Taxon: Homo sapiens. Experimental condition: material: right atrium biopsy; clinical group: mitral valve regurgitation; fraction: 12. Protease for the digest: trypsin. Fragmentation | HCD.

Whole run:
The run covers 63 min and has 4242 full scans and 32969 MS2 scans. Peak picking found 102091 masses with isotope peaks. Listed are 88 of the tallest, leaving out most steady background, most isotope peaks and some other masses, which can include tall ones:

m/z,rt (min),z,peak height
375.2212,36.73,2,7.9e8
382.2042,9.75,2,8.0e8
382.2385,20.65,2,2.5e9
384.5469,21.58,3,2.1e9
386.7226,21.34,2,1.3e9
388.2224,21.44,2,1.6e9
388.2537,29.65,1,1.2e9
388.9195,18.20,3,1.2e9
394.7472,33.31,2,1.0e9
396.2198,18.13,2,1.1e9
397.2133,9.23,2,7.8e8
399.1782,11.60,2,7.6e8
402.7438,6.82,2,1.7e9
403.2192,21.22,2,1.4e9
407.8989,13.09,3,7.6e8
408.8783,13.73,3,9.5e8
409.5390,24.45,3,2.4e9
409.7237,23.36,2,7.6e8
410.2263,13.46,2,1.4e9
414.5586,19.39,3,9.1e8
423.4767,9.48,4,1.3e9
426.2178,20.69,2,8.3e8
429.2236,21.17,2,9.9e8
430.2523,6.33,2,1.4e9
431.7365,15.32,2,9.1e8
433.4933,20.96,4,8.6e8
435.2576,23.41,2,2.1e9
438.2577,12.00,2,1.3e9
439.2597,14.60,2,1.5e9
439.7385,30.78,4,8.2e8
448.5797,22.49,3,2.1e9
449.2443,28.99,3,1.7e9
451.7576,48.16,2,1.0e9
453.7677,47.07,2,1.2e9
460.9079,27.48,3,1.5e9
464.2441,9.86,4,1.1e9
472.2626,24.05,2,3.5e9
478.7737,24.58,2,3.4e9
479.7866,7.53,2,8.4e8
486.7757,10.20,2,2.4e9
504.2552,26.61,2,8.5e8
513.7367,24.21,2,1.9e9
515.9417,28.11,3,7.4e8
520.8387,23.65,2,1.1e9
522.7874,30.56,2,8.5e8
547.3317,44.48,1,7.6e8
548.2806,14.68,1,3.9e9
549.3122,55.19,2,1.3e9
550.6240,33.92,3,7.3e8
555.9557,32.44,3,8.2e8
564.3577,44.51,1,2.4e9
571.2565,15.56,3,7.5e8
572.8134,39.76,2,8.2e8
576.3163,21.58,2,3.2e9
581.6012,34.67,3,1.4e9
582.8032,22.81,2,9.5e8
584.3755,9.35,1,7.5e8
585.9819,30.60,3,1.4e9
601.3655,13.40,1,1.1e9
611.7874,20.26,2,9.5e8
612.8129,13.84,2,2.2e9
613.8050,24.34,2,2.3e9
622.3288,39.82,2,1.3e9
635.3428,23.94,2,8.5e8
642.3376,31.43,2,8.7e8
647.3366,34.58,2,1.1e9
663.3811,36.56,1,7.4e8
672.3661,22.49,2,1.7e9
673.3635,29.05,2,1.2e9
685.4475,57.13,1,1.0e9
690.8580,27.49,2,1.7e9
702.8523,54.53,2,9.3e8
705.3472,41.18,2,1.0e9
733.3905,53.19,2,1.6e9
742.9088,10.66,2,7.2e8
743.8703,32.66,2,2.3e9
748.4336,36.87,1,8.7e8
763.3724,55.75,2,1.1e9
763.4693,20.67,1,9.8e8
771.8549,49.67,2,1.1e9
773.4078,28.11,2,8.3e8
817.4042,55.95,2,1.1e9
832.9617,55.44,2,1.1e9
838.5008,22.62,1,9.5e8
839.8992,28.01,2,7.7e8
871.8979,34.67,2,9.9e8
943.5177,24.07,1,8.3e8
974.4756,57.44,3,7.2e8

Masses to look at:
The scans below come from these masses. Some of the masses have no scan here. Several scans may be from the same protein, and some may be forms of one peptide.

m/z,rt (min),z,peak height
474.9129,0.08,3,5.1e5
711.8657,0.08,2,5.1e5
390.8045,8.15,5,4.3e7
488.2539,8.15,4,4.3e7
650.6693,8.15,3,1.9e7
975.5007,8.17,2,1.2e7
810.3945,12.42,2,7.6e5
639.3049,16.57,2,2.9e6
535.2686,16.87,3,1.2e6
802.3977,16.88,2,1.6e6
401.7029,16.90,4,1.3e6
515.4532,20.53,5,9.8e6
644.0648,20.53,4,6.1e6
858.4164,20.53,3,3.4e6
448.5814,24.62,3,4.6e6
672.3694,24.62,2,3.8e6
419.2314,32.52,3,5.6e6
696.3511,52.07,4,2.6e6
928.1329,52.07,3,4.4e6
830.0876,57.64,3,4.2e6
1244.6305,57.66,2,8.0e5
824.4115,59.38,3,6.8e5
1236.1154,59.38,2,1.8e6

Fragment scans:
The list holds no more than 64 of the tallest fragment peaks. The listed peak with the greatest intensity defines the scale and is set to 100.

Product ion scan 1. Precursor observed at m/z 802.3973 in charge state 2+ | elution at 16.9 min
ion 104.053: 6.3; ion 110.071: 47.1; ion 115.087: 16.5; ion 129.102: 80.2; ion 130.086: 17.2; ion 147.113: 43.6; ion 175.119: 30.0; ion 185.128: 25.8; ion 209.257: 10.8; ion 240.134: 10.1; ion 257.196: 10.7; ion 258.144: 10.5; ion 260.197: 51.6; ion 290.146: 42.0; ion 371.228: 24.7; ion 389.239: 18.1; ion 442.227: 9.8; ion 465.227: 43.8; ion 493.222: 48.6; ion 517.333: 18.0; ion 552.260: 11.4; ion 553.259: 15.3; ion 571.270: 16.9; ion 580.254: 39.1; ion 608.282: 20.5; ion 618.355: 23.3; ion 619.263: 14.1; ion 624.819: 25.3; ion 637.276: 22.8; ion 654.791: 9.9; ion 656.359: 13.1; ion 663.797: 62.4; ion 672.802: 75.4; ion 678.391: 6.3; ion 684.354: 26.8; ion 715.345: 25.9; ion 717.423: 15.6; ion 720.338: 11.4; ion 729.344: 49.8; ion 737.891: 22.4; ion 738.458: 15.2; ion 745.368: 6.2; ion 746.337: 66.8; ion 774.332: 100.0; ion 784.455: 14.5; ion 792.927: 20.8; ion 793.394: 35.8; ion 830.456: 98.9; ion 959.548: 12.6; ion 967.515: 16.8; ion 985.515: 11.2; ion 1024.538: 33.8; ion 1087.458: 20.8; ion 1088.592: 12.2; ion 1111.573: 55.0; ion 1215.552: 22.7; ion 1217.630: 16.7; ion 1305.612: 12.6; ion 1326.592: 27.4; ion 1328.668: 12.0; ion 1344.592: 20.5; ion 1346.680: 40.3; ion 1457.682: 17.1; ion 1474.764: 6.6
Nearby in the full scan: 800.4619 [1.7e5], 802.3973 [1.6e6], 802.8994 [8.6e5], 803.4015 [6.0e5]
Ranked matches:
1) (-17.03)-QLMHSGHPSEKEIK | confident
Protein: Spectrin beta chain, non-erythrocytic 1 (SPTBN1, Q01082)
Peak assignments: {"147.113": "y(1)", "260.197": "y(2)", "389.239": "y(3)", "517.333": "y(4)", "830.456": "y(7)", "967.515": "y(8)", "1024.538": "y(9)", "1111.573": "y(10)", "624.819": "y(11)^2+", "493.222": "b(4)", "580.254": "b(5)", "637.276": "b(6)", "774.332": "b(7)", "1087.458": "b(10)", "1215.552": "b(11)", "608.282": "b(11)^2+", "1344.592": "b(12)", "672.802": "b(12)^2+", "1457.682": "b(13)", "729.344": "b(13)^2+", "129.102": "y(1)-18", "130.086": "y(1)-17", "371.228": "y(3)-18", "619.263": "b(6)-18", "1326.592": "b(12)-18", "663.797": "b(12)-18^2+", "720.338": "b(13)-18^2+", "465.227": "a(4)", "552.260": "a(5)", "746.337": "a(7)", "793.394": "parent-18^2+", "240.134": "int. EK-18", "258.144": "int. EK", "442.227": "int. PSEK", "571.270": "int. PSEKE", "684.354": "int. PSEKEI", "104.053": "imm M", "110.071": "imm H"}

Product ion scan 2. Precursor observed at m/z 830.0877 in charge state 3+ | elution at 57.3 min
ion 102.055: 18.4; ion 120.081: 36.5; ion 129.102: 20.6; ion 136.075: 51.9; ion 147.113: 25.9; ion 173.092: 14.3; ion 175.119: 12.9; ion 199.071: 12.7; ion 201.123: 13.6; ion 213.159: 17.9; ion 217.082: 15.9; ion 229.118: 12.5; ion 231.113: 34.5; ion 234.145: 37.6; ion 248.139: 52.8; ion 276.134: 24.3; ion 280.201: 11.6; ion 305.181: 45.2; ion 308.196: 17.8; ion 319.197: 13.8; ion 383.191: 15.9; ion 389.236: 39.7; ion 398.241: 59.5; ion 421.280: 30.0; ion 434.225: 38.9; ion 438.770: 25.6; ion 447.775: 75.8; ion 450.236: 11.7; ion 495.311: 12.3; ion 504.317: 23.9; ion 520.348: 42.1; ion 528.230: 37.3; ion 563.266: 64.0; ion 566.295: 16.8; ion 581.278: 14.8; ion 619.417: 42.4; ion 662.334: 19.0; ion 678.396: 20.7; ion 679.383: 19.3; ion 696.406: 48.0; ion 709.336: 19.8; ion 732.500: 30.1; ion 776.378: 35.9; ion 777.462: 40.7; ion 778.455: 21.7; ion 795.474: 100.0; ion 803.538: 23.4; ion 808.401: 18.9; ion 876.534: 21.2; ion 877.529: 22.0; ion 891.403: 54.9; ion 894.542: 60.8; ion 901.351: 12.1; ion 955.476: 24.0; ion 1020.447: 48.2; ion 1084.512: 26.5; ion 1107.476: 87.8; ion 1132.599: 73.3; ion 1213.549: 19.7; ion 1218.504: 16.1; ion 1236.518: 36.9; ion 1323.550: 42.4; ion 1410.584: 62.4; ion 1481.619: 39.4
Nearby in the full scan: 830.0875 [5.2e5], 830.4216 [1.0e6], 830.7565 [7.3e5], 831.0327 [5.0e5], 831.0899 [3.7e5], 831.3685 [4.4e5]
Ranked matches:
1) QFPPILVVLASSESEDNVEEASK | confident
Protein: Collagen alpha-6(VI) chain (COL6A6, A6NMZ7)
Peak assignments: {"147.113": "y(1)", "234.145": "y(2)", "305.181": "y(3)", "434.225": "y(4)", "563.266": "y(5)", "662.334": "y(6)", "776.378": "y(7)", "891.403": "y(8)", "1020.447": "y(9)", "1107.476": "y(10)", "1236.518": "y(11)", "1323.550": "y(12)", "1410.584": "y(13)", "1481.619": "y(14)", "276.134": "b(2)", "696.406": "b(6)", "795.474": "b(7)", "894.542": "b(8)", "129.102": "y(1)-18", "1218.504": "y(11)-18", "566.295": "b(5)-17", "678.396": "b(6)-18", "679.383": "b(6)-17", "777.462": "b(7)-18", "778.455": "b(7)-17", "876.534": "b(8)-18", "248.139": "a(2)", "199.071": "int. SE-18", "201.123": "int. VE-28", "213.159": "int. LV", "217.082": "int. SE", "229.118": "int. VE", "308.196": "int. PPI", "421.280": "int. PPIL", "520.348": "int. PPILV", "619.417": "int. PPILVV", "102.055": "imm E", "120.081": "imm F", "877.529": "b(8)-18 isotope"}

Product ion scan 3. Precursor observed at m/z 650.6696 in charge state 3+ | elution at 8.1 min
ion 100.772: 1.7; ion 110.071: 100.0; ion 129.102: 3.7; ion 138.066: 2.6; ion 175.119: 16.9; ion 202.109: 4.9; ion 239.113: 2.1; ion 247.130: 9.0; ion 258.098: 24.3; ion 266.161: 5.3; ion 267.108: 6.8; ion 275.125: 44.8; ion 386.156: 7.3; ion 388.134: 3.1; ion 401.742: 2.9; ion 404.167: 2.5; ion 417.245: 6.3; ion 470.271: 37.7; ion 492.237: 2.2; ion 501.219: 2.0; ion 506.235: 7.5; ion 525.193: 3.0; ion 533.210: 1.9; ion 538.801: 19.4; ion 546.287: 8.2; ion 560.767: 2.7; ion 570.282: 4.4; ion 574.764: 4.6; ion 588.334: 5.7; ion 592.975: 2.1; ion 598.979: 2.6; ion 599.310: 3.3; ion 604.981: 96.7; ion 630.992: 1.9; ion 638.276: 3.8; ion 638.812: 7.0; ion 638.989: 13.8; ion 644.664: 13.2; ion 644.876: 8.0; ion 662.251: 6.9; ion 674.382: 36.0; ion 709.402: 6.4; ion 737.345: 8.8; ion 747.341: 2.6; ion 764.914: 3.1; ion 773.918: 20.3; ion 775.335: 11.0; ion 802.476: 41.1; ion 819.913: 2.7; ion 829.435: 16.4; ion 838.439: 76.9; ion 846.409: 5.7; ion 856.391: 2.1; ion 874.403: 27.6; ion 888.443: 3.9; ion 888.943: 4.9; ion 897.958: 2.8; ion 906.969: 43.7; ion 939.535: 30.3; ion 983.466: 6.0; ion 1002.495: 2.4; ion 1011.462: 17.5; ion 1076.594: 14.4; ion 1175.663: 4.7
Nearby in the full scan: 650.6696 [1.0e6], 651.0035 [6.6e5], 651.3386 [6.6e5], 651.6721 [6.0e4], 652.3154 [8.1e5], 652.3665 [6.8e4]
Ranked matches:
1) HHEEEIVHHKKEIER | confident
Protein: ATPase inhibitor, mitochondrial (ATP5IF1, Q9UII2)
Peak assignments: {"175.119": "y(1)", "417.245": "y(3)", "546.287": "y(4)", "674.382": "y(5)", "802.476": "y(6)", "401.742": "y(6)^2+", "939.535": "y(7)", "470.271": "y(7)^2+", "1076.594": "y(8)", "538.801": "y(8)^2+", "1175.663": "y(9)", "588.334": "y(9)^2+", "644.876": "y(10)^2+", "709.402": "y(11)^2+", "773.918": "y(12)^2+", "838.439": "y(13)^2+", "906.969": "y(14)^2+", "604.981": "y(14)^3+", "275.125": "b(2)", "138.066": "b(2)^2+", "404.167": "b(3)", "533.210": "b(4)", "267.108": "b(4)^2+", "662.251": "b(5)", "775.335": "b(6)", "874.403": "b(7)", "1011.462": "b(8)", "506.235": "b(8)^2+", "574.764": "b(9)^2+", "638.812": "b(10)^2+", "888.443": "b(14)^2+", "764.914": "y(12)-18^2+", "829.435": "y(13)-18^2+", "897.958": "y(14)-18^2+", "386.156": "b(3)-18", "856.391": "b(7)-18", "247.130": "a(2)", "747.341": "a(6)", "846.409": "a(7)", "983.466": "a(8)", "644.664": "parent-18^3+", "266.161": "int. HK", "388.134": "int. EEE", "501.219": "int. EEEI", "525.193": "int. HEEE", "110.071": "imm H", "888.943": "b(14)^2+ isotope"}

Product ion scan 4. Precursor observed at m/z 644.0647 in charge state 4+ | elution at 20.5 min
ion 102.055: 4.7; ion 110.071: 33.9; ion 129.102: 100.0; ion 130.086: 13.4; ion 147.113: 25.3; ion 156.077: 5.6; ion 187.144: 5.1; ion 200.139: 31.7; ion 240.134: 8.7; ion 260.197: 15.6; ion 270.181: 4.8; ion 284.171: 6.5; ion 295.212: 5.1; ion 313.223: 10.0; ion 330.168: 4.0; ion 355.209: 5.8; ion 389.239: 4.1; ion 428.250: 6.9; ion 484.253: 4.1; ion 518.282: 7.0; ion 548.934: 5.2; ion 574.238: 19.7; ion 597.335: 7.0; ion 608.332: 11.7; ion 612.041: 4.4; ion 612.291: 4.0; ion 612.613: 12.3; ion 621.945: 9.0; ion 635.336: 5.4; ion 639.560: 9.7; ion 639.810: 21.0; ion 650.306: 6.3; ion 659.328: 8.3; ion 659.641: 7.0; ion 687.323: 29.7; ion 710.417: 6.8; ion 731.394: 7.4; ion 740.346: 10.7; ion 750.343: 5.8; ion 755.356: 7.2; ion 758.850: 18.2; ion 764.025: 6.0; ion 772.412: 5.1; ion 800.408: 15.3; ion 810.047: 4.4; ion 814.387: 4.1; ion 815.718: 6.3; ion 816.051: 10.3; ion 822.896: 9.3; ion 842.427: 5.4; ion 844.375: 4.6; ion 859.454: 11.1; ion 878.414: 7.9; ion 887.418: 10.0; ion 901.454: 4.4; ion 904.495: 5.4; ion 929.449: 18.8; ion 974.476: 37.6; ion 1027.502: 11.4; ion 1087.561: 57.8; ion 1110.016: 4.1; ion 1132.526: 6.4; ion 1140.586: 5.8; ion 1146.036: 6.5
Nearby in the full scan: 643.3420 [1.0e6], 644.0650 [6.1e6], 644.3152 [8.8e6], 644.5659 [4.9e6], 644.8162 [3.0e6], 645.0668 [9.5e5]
Ranked matches:
1) ARDAC(+57.02)IIEKGEEHC(+57.02)GHLIEAHK | confident
Protein: Cytochrome c oxidase copper chaperone (COX17, Q14061)
Peak assignments: {"147.113": "y(1)", "284.171": "y(2)", "355.209": "y(3)", "484.253": "y(4)", "597.335": "y(5)", "710.417": "y(6)", "904.495": "y(8)", "758.850": "y(13)^2+", "822.896": "y(14)^2+", "548.934": "y(14)^3+", "887.418": "y(15)^2+", "574.238": "b(5)", "687.323": "b(6)", "800.408": "b(7)", "929.449": "b(8)", "755.356": "b(13)^2+", "621.945": "b(16)^3+", "659.641": "b(17)^3+", "1110.016": "b(19)^2+", "740.346": "b(19)^3+", "764.025": "b(20)^3+", "129.102": "y(1)-18", "130.086": "y(1)-17", "750.343": "y(13)-17^2+", "814.387": "y(14)-17^2+", "878.414": "y(15)-18^2+", "659.328": "a(6)", "772.412": "a(7)", "901.454": "a(8)", "639.560": "parent-18^4+", "639.810": "parent-17^4+", "102.055": "imm E", "110.071": "imm H"}
Likely also present: AKIDQNVEELK [z=2] - b(2) 200.139, y(2) 260.197, b(3) 313.223, y(3) 389.239, b(4) 428.250, y(4) 518.282, y(6) 731.394, y(7) 859.454, y(8) 974.476, b(9) 1027.502, y(9) 1087.561, b(10) 1140.586

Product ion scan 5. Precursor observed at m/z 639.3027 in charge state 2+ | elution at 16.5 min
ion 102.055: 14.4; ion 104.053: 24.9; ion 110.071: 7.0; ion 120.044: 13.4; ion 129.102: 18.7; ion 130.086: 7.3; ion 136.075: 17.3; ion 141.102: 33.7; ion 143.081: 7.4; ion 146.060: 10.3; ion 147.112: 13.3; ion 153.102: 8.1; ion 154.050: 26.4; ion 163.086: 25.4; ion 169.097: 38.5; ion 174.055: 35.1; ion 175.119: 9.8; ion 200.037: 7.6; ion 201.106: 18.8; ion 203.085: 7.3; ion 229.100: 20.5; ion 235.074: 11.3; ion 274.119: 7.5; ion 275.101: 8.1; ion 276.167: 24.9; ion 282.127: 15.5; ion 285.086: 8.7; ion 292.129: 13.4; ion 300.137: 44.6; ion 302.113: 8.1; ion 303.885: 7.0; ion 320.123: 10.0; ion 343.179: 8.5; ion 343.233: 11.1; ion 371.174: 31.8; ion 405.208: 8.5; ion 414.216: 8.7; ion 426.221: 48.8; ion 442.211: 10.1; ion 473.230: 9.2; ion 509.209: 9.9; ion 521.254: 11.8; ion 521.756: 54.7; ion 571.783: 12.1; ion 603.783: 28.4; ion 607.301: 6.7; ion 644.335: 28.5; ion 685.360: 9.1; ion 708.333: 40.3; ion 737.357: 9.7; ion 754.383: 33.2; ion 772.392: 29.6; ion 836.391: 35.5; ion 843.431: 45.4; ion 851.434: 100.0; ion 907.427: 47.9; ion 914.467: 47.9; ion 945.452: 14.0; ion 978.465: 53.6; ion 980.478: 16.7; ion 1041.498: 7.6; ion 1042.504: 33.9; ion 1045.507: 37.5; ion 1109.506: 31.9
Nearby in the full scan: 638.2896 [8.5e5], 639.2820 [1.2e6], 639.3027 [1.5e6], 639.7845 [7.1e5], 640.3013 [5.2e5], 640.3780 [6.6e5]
Ranked matches:
1) APMAAQGM(+15.99)VETR | confident
Protein: Guanine nucleotide-binding protein subunit alpha-13 (GNA13, Q14344)
Peak assignments: {"175.119": "y(1)", "276.167": "y(2)", "405.208": "y(3)", "708.333": "y(6)", "836.391": "y(7)", "907.427": "y(8)", "978.465": "y(9)", "1109.506": "y(10)", "603.783": "y(11)^2+", "169.097": "b(2)", "300.137": "b(3)", "371.174": "b(4)", "442.211": "b(5)", "644.335": "y(6)-64", "772.392": "y(7)-64", "843.431": "y(8)-64", "914.467": "y(9)-64", "1045.507": "y(10)-64", "571.783": "y(11)-64^2+", "282.127": "b(3)-18", "141.102": "a(2)", "343.179": "a(4)", "414.216": "a(5)", "607.301": "parent-64^2+", "274.119": "int. MAA", "102.055": "imm E", "104.053": "imm M"}

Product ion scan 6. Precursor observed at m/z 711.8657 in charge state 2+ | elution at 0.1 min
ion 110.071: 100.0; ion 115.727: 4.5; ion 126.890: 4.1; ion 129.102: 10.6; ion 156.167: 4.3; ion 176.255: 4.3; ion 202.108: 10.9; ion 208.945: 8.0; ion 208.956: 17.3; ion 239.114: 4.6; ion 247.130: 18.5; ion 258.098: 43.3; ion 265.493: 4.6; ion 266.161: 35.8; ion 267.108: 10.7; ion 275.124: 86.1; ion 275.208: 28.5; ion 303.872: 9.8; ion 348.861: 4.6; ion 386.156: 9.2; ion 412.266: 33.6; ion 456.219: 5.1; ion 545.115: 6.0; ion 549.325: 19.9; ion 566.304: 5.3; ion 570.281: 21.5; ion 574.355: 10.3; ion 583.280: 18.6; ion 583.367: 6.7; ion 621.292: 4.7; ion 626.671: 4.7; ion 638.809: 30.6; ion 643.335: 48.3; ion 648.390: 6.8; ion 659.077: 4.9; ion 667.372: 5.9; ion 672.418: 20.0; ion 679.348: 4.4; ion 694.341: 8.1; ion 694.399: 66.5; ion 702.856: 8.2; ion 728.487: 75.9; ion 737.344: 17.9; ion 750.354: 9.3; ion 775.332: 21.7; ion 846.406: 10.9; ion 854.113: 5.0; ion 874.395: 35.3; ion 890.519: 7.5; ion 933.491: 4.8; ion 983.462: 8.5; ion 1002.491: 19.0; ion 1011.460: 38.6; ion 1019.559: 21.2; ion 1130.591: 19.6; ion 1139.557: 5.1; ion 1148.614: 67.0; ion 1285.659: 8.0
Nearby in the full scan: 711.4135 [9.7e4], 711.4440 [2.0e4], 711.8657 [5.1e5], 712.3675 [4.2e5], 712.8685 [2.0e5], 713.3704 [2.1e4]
Against scan 3, the neutral mass is about 527.27 Da lighter. Shared peaks include that scan's b(2), b(6), b(7), b(8) and b(10)^2+. Moved by the same mass, divided by the ion's charge: that scan's y(6) to 275.208 (y(2) here), y(7) to 412.266 (y(3) here), y(8) to 549.325 (y(4) here), y(9) to 648.390 (y(5) here), y(14)^2+ to 643.335 (y(10)^2+ here).
Ranked matches:
1) HHEEEIVHHKK | confident
Protein: ATPase inhibitor, mitochondrial (ATP5IF1, Q9UII2)
Peak assignments: {"275.208": "y(2)", "412.266": "y(3)", "549.325": "y(4)", "648.390": "y(5)", "890.519": "y(7)", "1019.559": "y(8)", "1148.614": "y(9)", "1285.659": "y(10)", "643.335": "y(10)^2+", "275.124": "b(2)", "775.332": "b(6)", "874.395": "b(7)", "1011.460": "b(8)", "638.809": "b(10)^2+", "129.102": "y(1)-18", "1130.591": "y(9)-18", "386.156": "b(3)-18", "247.130": "a(2)", "846.406": "a(7)", "983.462": "a(8)", "702.856": "parent-18^2+", "239.114": "int. HE-28", "266.161": "int. HK", "267.108": "int. HE", "110.071": "imm H"}

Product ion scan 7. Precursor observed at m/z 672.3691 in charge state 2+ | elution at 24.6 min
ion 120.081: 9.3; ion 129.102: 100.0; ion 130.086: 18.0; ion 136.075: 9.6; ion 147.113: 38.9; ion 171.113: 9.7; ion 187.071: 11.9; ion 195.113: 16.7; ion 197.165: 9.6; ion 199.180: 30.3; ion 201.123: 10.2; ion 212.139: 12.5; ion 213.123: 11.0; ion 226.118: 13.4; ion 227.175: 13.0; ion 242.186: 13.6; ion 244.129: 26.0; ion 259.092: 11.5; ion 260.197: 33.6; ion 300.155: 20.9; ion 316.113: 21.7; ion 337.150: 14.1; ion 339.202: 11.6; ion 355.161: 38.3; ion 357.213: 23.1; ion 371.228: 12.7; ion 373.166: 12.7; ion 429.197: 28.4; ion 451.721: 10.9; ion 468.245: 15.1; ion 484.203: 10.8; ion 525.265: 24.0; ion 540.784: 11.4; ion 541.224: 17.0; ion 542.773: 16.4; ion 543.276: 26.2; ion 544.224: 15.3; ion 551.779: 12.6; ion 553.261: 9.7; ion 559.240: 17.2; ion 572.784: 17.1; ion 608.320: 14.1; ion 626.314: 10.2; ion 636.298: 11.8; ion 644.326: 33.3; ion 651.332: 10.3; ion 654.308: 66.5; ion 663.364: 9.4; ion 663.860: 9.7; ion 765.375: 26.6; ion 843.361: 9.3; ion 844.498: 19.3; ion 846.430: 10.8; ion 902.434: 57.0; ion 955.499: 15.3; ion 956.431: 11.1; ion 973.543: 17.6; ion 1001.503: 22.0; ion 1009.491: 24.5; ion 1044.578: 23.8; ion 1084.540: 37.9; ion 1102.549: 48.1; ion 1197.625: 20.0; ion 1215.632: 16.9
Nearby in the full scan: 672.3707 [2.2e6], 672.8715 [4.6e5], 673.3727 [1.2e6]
Ranked matches:
1) KLTVHNFDELK | confident
Protein: Collagen alpha-6(VI) chain (COL6A6, A6NMZ7)
Peak assignments: {"147.113": "y(1)", "260.197": "y(2)", "651.332": "y(5)", "765.375": "y(6)", "902.434": "y(7)", "451.721": "y(7)^2+", "1001.503": "y(8)", "1102.549": "y(9)", "551.779": "y(9)^2+", "1215.632": "y(10)", "608.320": "y(10)^2+", "242.186": "b(2)", "955.499": "b(8)", "1084.540": "b(9)", "542.773": "b(9)^2+", "1197.625": "b(10)", "129.102": "y(1)-18", "130.086": "y(1)-17", "371.228": "y(3)-18", "663.364": "parent-18^2+", "663.860": "parent-17^2+", "120.081": "imm F"}

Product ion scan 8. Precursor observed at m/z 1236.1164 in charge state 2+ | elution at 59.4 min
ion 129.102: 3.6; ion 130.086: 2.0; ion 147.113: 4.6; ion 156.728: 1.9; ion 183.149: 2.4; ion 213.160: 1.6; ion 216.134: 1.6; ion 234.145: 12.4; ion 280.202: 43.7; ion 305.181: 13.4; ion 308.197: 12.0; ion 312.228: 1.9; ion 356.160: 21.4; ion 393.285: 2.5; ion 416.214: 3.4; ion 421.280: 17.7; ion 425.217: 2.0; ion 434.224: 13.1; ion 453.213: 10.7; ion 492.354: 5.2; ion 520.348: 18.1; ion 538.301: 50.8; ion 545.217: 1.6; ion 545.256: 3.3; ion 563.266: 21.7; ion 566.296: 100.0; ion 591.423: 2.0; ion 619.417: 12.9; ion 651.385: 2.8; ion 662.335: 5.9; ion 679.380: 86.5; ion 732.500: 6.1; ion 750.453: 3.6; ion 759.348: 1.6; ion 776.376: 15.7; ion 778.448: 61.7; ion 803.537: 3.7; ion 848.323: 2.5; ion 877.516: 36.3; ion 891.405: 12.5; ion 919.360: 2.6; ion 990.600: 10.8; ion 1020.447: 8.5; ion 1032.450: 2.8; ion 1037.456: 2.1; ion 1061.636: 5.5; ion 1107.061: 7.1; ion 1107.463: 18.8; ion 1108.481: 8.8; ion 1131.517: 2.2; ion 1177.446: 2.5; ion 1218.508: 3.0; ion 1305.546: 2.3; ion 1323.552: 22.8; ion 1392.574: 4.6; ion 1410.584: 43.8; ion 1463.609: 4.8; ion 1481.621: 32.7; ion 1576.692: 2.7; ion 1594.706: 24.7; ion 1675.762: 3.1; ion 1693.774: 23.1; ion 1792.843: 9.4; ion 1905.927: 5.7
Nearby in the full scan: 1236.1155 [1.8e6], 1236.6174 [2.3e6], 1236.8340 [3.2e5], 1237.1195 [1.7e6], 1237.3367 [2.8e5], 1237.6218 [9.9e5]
Against scan 2, the neutral mass is about 17.02 Da lighter. Recurring here: scan 2's y(5), y(6), y(7), y(8), y(9), y(12), y(13) and y(14). Moved by the same mass: scan 2's b(6) to 679.380, b(7) to 778.448, b(8) to 877.516.
Ranked matches:
1) (-17.03)-QFPPILVVLASSESEDNVEEASK | confident
Protein: Collagen alpha-6(VI) chain (COL6A6, A6NMZ7)
Peak assignments: {"147.113": "y(1)", "234.145": "y(2)", "305.181": "y(3)", "434.224": "y(4)", "563.266": "y(5)", "662.335": "y(6)", "776.376": "y(7)", "891.405": "y(8)", "1020.447": "y(9)", "1323.552": "y(12)", "1410.584": "y(13)", "1481.621": "y(14)", "1594.706": "y(15)", "1693.774": "y(16)", "1792.843": "y(17)", "1905.927": "y(18)", "1107.061": "y(21)^2+", "356.160": "b(3)", "453.213": "b(4)", "566.296": "b(5)", "679.380": "b(6)", "778.448": "b(7)", "877.516": "b(8)", "990.600": "b(9)", "1061.636": "b(10)", "129.102": "y(1)-18", "130.086": "y(1)-17", "216.134": "y(2)-18", "416.214": "y(4)-18", "545.256": "y(5)-18", "759.348": "y(7)-17", "1218.508": "y(11)-18", "1305.546": "y(12)-18", "1392.574": "y(13)-18", "1463.609": "y(14)-18", "1576.692": "y(15)-18", "1675.762": "y(16)-18", "425.217": "a(4)", "538.301": "a(5)", "651.385": "a(6)", "750.453": "a(7)", "213.160": "int. LV", "308.197": "int. PPI", "312.228": "int. LVV", "421.280": "int. PPIL", "520.348": "int. PPILV", "619.417": "int. PPILVV"}

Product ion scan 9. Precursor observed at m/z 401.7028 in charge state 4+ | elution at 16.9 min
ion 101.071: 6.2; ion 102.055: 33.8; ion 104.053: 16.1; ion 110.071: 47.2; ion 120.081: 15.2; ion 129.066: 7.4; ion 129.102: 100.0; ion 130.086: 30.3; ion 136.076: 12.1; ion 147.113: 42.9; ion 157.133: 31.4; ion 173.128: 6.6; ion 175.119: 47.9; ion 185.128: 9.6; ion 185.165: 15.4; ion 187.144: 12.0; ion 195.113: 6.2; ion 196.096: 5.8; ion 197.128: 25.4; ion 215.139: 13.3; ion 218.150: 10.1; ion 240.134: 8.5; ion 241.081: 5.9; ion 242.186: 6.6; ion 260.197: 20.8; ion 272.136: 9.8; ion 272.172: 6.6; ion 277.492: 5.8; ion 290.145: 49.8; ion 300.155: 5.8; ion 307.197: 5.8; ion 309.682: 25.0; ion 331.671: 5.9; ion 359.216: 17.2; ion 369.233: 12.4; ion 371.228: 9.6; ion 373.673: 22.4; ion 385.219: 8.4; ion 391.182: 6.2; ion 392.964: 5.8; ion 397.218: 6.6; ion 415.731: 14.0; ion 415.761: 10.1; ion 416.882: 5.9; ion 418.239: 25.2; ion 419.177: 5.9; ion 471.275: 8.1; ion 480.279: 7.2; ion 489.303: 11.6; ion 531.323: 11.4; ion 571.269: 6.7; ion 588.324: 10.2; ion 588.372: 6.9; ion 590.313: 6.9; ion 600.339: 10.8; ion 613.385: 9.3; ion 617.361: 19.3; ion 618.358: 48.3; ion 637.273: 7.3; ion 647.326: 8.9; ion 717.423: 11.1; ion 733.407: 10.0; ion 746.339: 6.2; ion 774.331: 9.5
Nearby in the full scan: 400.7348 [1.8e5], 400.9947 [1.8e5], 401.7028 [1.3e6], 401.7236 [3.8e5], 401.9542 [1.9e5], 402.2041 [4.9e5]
Same neutral mass as scan 1, in a different charge state and at about the same time. The peaks in common include that scan's b(6), b(7), y(1) and y(2).
Ranked matches:
1) (-17.03)-QLMHSGHPSEKEIK | fairly confident
Protein: Spectrin beta chain, non-erythrocytic 1 (SPTBN1, Q01082)
Peak assignments: {"147.113": "y(1)", "260.197": "y(2)", "733.407": "y(6)", "415.731": "y(7)^2+", "277.492": "y(7)^3+", "416.882": "y(11)^3+", "637.273": "b(6)", "774.331": "b(7)", "129.102": "y(1)-18", "130.086": "y(1)-17", "242.186": "y(2)-18", "371.228": "y(3)-18", "197.128": "a(2)", "746.339": "a(7)", "419.177": "int. HSGH", "571.269": "int. PSEKE", "101.071": "imm Q", "102.055": "imm E", "104.053": "imm M", "110.071": "imm H"}

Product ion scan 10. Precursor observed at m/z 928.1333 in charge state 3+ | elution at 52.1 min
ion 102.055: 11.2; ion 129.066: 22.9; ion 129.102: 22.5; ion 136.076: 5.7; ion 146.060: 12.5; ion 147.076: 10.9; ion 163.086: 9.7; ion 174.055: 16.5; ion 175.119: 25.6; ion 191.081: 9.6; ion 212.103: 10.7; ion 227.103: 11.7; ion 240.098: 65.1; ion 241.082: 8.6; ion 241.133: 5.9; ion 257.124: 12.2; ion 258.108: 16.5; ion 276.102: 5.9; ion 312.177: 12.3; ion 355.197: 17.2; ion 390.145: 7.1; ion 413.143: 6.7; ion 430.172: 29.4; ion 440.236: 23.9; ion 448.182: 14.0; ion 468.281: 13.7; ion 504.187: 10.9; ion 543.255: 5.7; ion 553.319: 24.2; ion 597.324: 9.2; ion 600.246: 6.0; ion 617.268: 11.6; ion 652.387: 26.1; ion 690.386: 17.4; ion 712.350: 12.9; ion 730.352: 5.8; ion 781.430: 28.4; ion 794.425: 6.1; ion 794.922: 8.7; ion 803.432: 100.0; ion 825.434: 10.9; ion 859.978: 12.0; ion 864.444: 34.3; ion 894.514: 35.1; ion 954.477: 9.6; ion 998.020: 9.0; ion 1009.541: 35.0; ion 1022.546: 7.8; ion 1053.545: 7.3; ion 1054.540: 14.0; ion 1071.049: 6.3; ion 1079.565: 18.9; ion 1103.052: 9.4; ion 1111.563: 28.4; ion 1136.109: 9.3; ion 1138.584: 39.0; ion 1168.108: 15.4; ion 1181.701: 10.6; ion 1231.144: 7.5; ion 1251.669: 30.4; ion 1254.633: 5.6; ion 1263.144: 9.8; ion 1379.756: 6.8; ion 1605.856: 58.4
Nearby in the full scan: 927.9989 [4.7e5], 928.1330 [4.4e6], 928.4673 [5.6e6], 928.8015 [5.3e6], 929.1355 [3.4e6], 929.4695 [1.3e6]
Ranked matches:
1) EQW(+3.99)LNNM(+15.99)QIPEKLEDLEVIQHR | fairly confident
Protein: Spectrin beta chain, non-erythrocytic 1 (SPTBN1, Q01082)
Peak assignments: {"175.119": "y(1)", "312.177": "y(2)", "440.236": "y(3)", "553.319": "y(4)", "652.387": "y(5)", "781.430": "y(6)", "894.514": "y(7)", "1009.541": "y(8)", "1138.584": "y(9)", "1251.669": "y(10)", "1379.756": "y(11)", "690.386": "y(11)^2+", "1605.856": "y(13)", "803.432": "y(13)^2+", "859.978": "y(14)^2+", "1054.540": "y(17)^2+", "1111.563": "y(18)^2+", "1168.108": "y(19)^2+", "1263.144": "y(20)^2+", "258.108": "b(2)", "448.182": "b(3)", "794.425": "y(13)-18^2+", "794.922": "y(13)-17^2+", "1022.546": "y(17)-64^2+", "1079.565": "y(18)-64^2+", "1103.052": "y(18)-17^2+", "1136.109": "y(19)-64^2+", "1231.144": "y(20)-64^2+", "1254.633": "y(20)-17^2+", "240.098": "b(2)-18", "241.082": "b(2)-17", "430.172": "b(3)-18", "543.255": "b(4)-18", "102.055": "a(1)", "227.103": "int. PE", "276.102": "int. M(+15.99)Q", "355.197": "int. PEK", "390.145": "int. NM(+15.99)Q", "468.281": "int. IPEK", "504.187": "int. NNM(+15.99)Q", "597.324": "int. PEKLE", "712.350": "int. PEKLED"}

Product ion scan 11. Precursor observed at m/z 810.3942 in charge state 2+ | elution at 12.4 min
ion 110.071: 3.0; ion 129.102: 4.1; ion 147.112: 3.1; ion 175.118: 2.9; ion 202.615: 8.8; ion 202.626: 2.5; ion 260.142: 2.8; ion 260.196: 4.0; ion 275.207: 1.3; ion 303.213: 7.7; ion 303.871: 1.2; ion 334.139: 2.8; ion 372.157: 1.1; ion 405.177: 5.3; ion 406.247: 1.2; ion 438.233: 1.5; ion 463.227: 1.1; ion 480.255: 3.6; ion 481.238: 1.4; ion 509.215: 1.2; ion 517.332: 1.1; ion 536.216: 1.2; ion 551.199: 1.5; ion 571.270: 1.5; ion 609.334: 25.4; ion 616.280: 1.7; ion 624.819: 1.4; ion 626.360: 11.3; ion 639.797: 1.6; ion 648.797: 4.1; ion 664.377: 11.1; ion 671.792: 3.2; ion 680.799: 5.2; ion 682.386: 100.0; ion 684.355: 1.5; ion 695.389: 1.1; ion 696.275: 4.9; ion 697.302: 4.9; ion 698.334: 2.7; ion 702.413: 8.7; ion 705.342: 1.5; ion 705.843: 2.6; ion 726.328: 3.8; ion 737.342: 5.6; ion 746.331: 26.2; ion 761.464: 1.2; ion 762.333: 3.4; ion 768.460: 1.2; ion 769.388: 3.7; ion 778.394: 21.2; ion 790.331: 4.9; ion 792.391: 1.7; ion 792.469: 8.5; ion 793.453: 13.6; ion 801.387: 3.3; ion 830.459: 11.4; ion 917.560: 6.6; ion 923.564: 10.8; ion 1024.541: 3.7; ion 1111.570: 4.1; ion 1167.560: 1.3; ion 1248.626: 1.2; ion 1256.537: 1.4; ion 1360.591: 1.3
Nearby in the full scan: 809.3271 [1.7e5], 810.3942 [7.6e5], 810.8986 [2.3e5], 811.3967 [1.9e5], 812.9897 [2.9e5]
Against scan 9, the neutral mass is about 15.99 Da heavier. The peaks in common include that scan's y(1) and y(2). Shifted by that mass: scan 9's b(7) to 790.331.
Ranked matches:
1) (-17.03)-QLM(+15.99)HSGHPSEKEIK | confident
Protein: Spectrin beta chain, non-erythrocytic 1 (SPTBN1, Q01082)
Peak assignments: {"147.112": "y(1)", "260.196": "y(2)", "517.332": "y(4)", "830.459": "y(7)", "1024.541": "y(9)", "1111.570": "y(10)", "1248.626": "y(11)", "624.819": "y(11)^2+", "698.334": "y(12)^2+", "372.157": "b(3)", "509.215": "b(4)", "790.331": "b(7)", "616.280": "b(11)^2+", "1360.591": "b(12)", "680.799": "b(12)^2+", "737.342": "b(13)^2+", "129.102": "y(1)-18", "726.328": "b(7)-64", "671.792": "b(12)-18^2+", "762.333": "a(7)", "778.394": "parent-64^2+", "801.387": "parent-18^2+", "110.071": "imm H"}

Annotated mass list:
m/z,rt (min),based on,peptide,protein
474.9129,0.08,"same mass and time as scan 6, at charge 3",HHEEEIVHHKK,ATP5IF1
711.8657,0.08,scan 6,HHEEEIVHHKK,ATP5IF1
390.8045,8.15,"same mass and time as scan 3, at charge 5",HHEEEIVHHKKEIER,ATP5IF1
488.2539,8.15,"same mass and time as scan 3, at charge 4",HHEEEIVHHKKEIER,ATP5IF1
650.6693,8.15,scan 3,HHEEEIVHHKKEIER,ATP5IF1
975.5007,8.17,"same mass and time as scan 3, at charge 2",HHEEEIVHHKKEIER,ATP5IF1
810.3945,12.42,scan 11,(-17.03)-QLM(+15.99)HSGHPSEKEIK,SPTBN1
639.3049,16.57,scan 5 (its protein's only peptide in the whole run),APMAAQGM(+15.99)VETR,GNA13 (rests on one peptide)
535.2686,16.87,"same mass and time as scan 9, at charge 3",(-17.03)-QLMHSGHPSEKEIK,SPTBN1
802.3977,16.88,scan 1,(-17.03)-QLMHSGHPSEKEIK,SPTBN1
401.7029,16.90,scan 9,(-17.03)-QLMHSGHPSEKEIK,SPTBN1
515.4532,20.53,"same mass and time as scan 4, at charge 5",ARDAC(+57.02)IIEKGEEHC(+57.02)GHLIEAHK,COX17
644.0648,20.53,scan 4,ARDAC(+57.02)IIEKGEEHC(+57.02)GHLIEAHK,COX17
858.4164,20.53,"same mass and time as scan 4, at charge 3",ARDAC(+57.02)IIEKGEEHC(+57.02)GHLIEAHK,COX17
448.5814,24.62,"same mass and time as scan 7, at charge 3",KLTVHNFDELK,COL6A6
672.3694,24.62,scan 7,KLTVHNFDELK,COL6A6
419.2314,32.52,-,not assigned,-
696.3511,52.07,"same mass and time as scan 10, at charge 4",EQW(+3.99)LNNM(+15.99)QIPEKLEDLEVIQHR,SPTBN1
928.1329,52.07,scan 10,EQW(+3.99)LNNM(+15.99)QIPEKLEDLEVIQHR,SPTBN1
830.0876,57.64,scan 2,QFPPILVVLASSESEDNVEEASK,COL6A6
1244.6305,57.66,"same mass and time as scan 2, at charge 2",QFPPILVVLASSESEDNVEEASK,COL6A6
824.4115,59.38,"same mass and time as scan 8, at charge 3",(-17.03)-QFPPILVVLASSESEDNVEEASK,COL6A6
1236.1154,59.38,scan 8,(-17.03)-QFPPILVVLASSESEDNVEEASK,COL6A6

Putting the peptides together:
- Scans 1, 9, 10 and 11: 2 peptides of Spectrin beta chain, non-erythrocytic 1 (SPTBN1, Q01082). These scans cover residues 869-890 and 914-927 of its 2364 residues.
- Scans 2, 7 and 8: 2 peptides of Collagen alpha-6(VI) chain (COL6A6, A6NMZ7). These scans cover residues 130-152 and 1155-1165 of its 2263 residues.
- Scans 3 and 6: 2 peptides of ATPase inhibitor, mitochondrial (ATP5IF1, Q9UII2). These scans cover residues 73-87 of its 106 residues.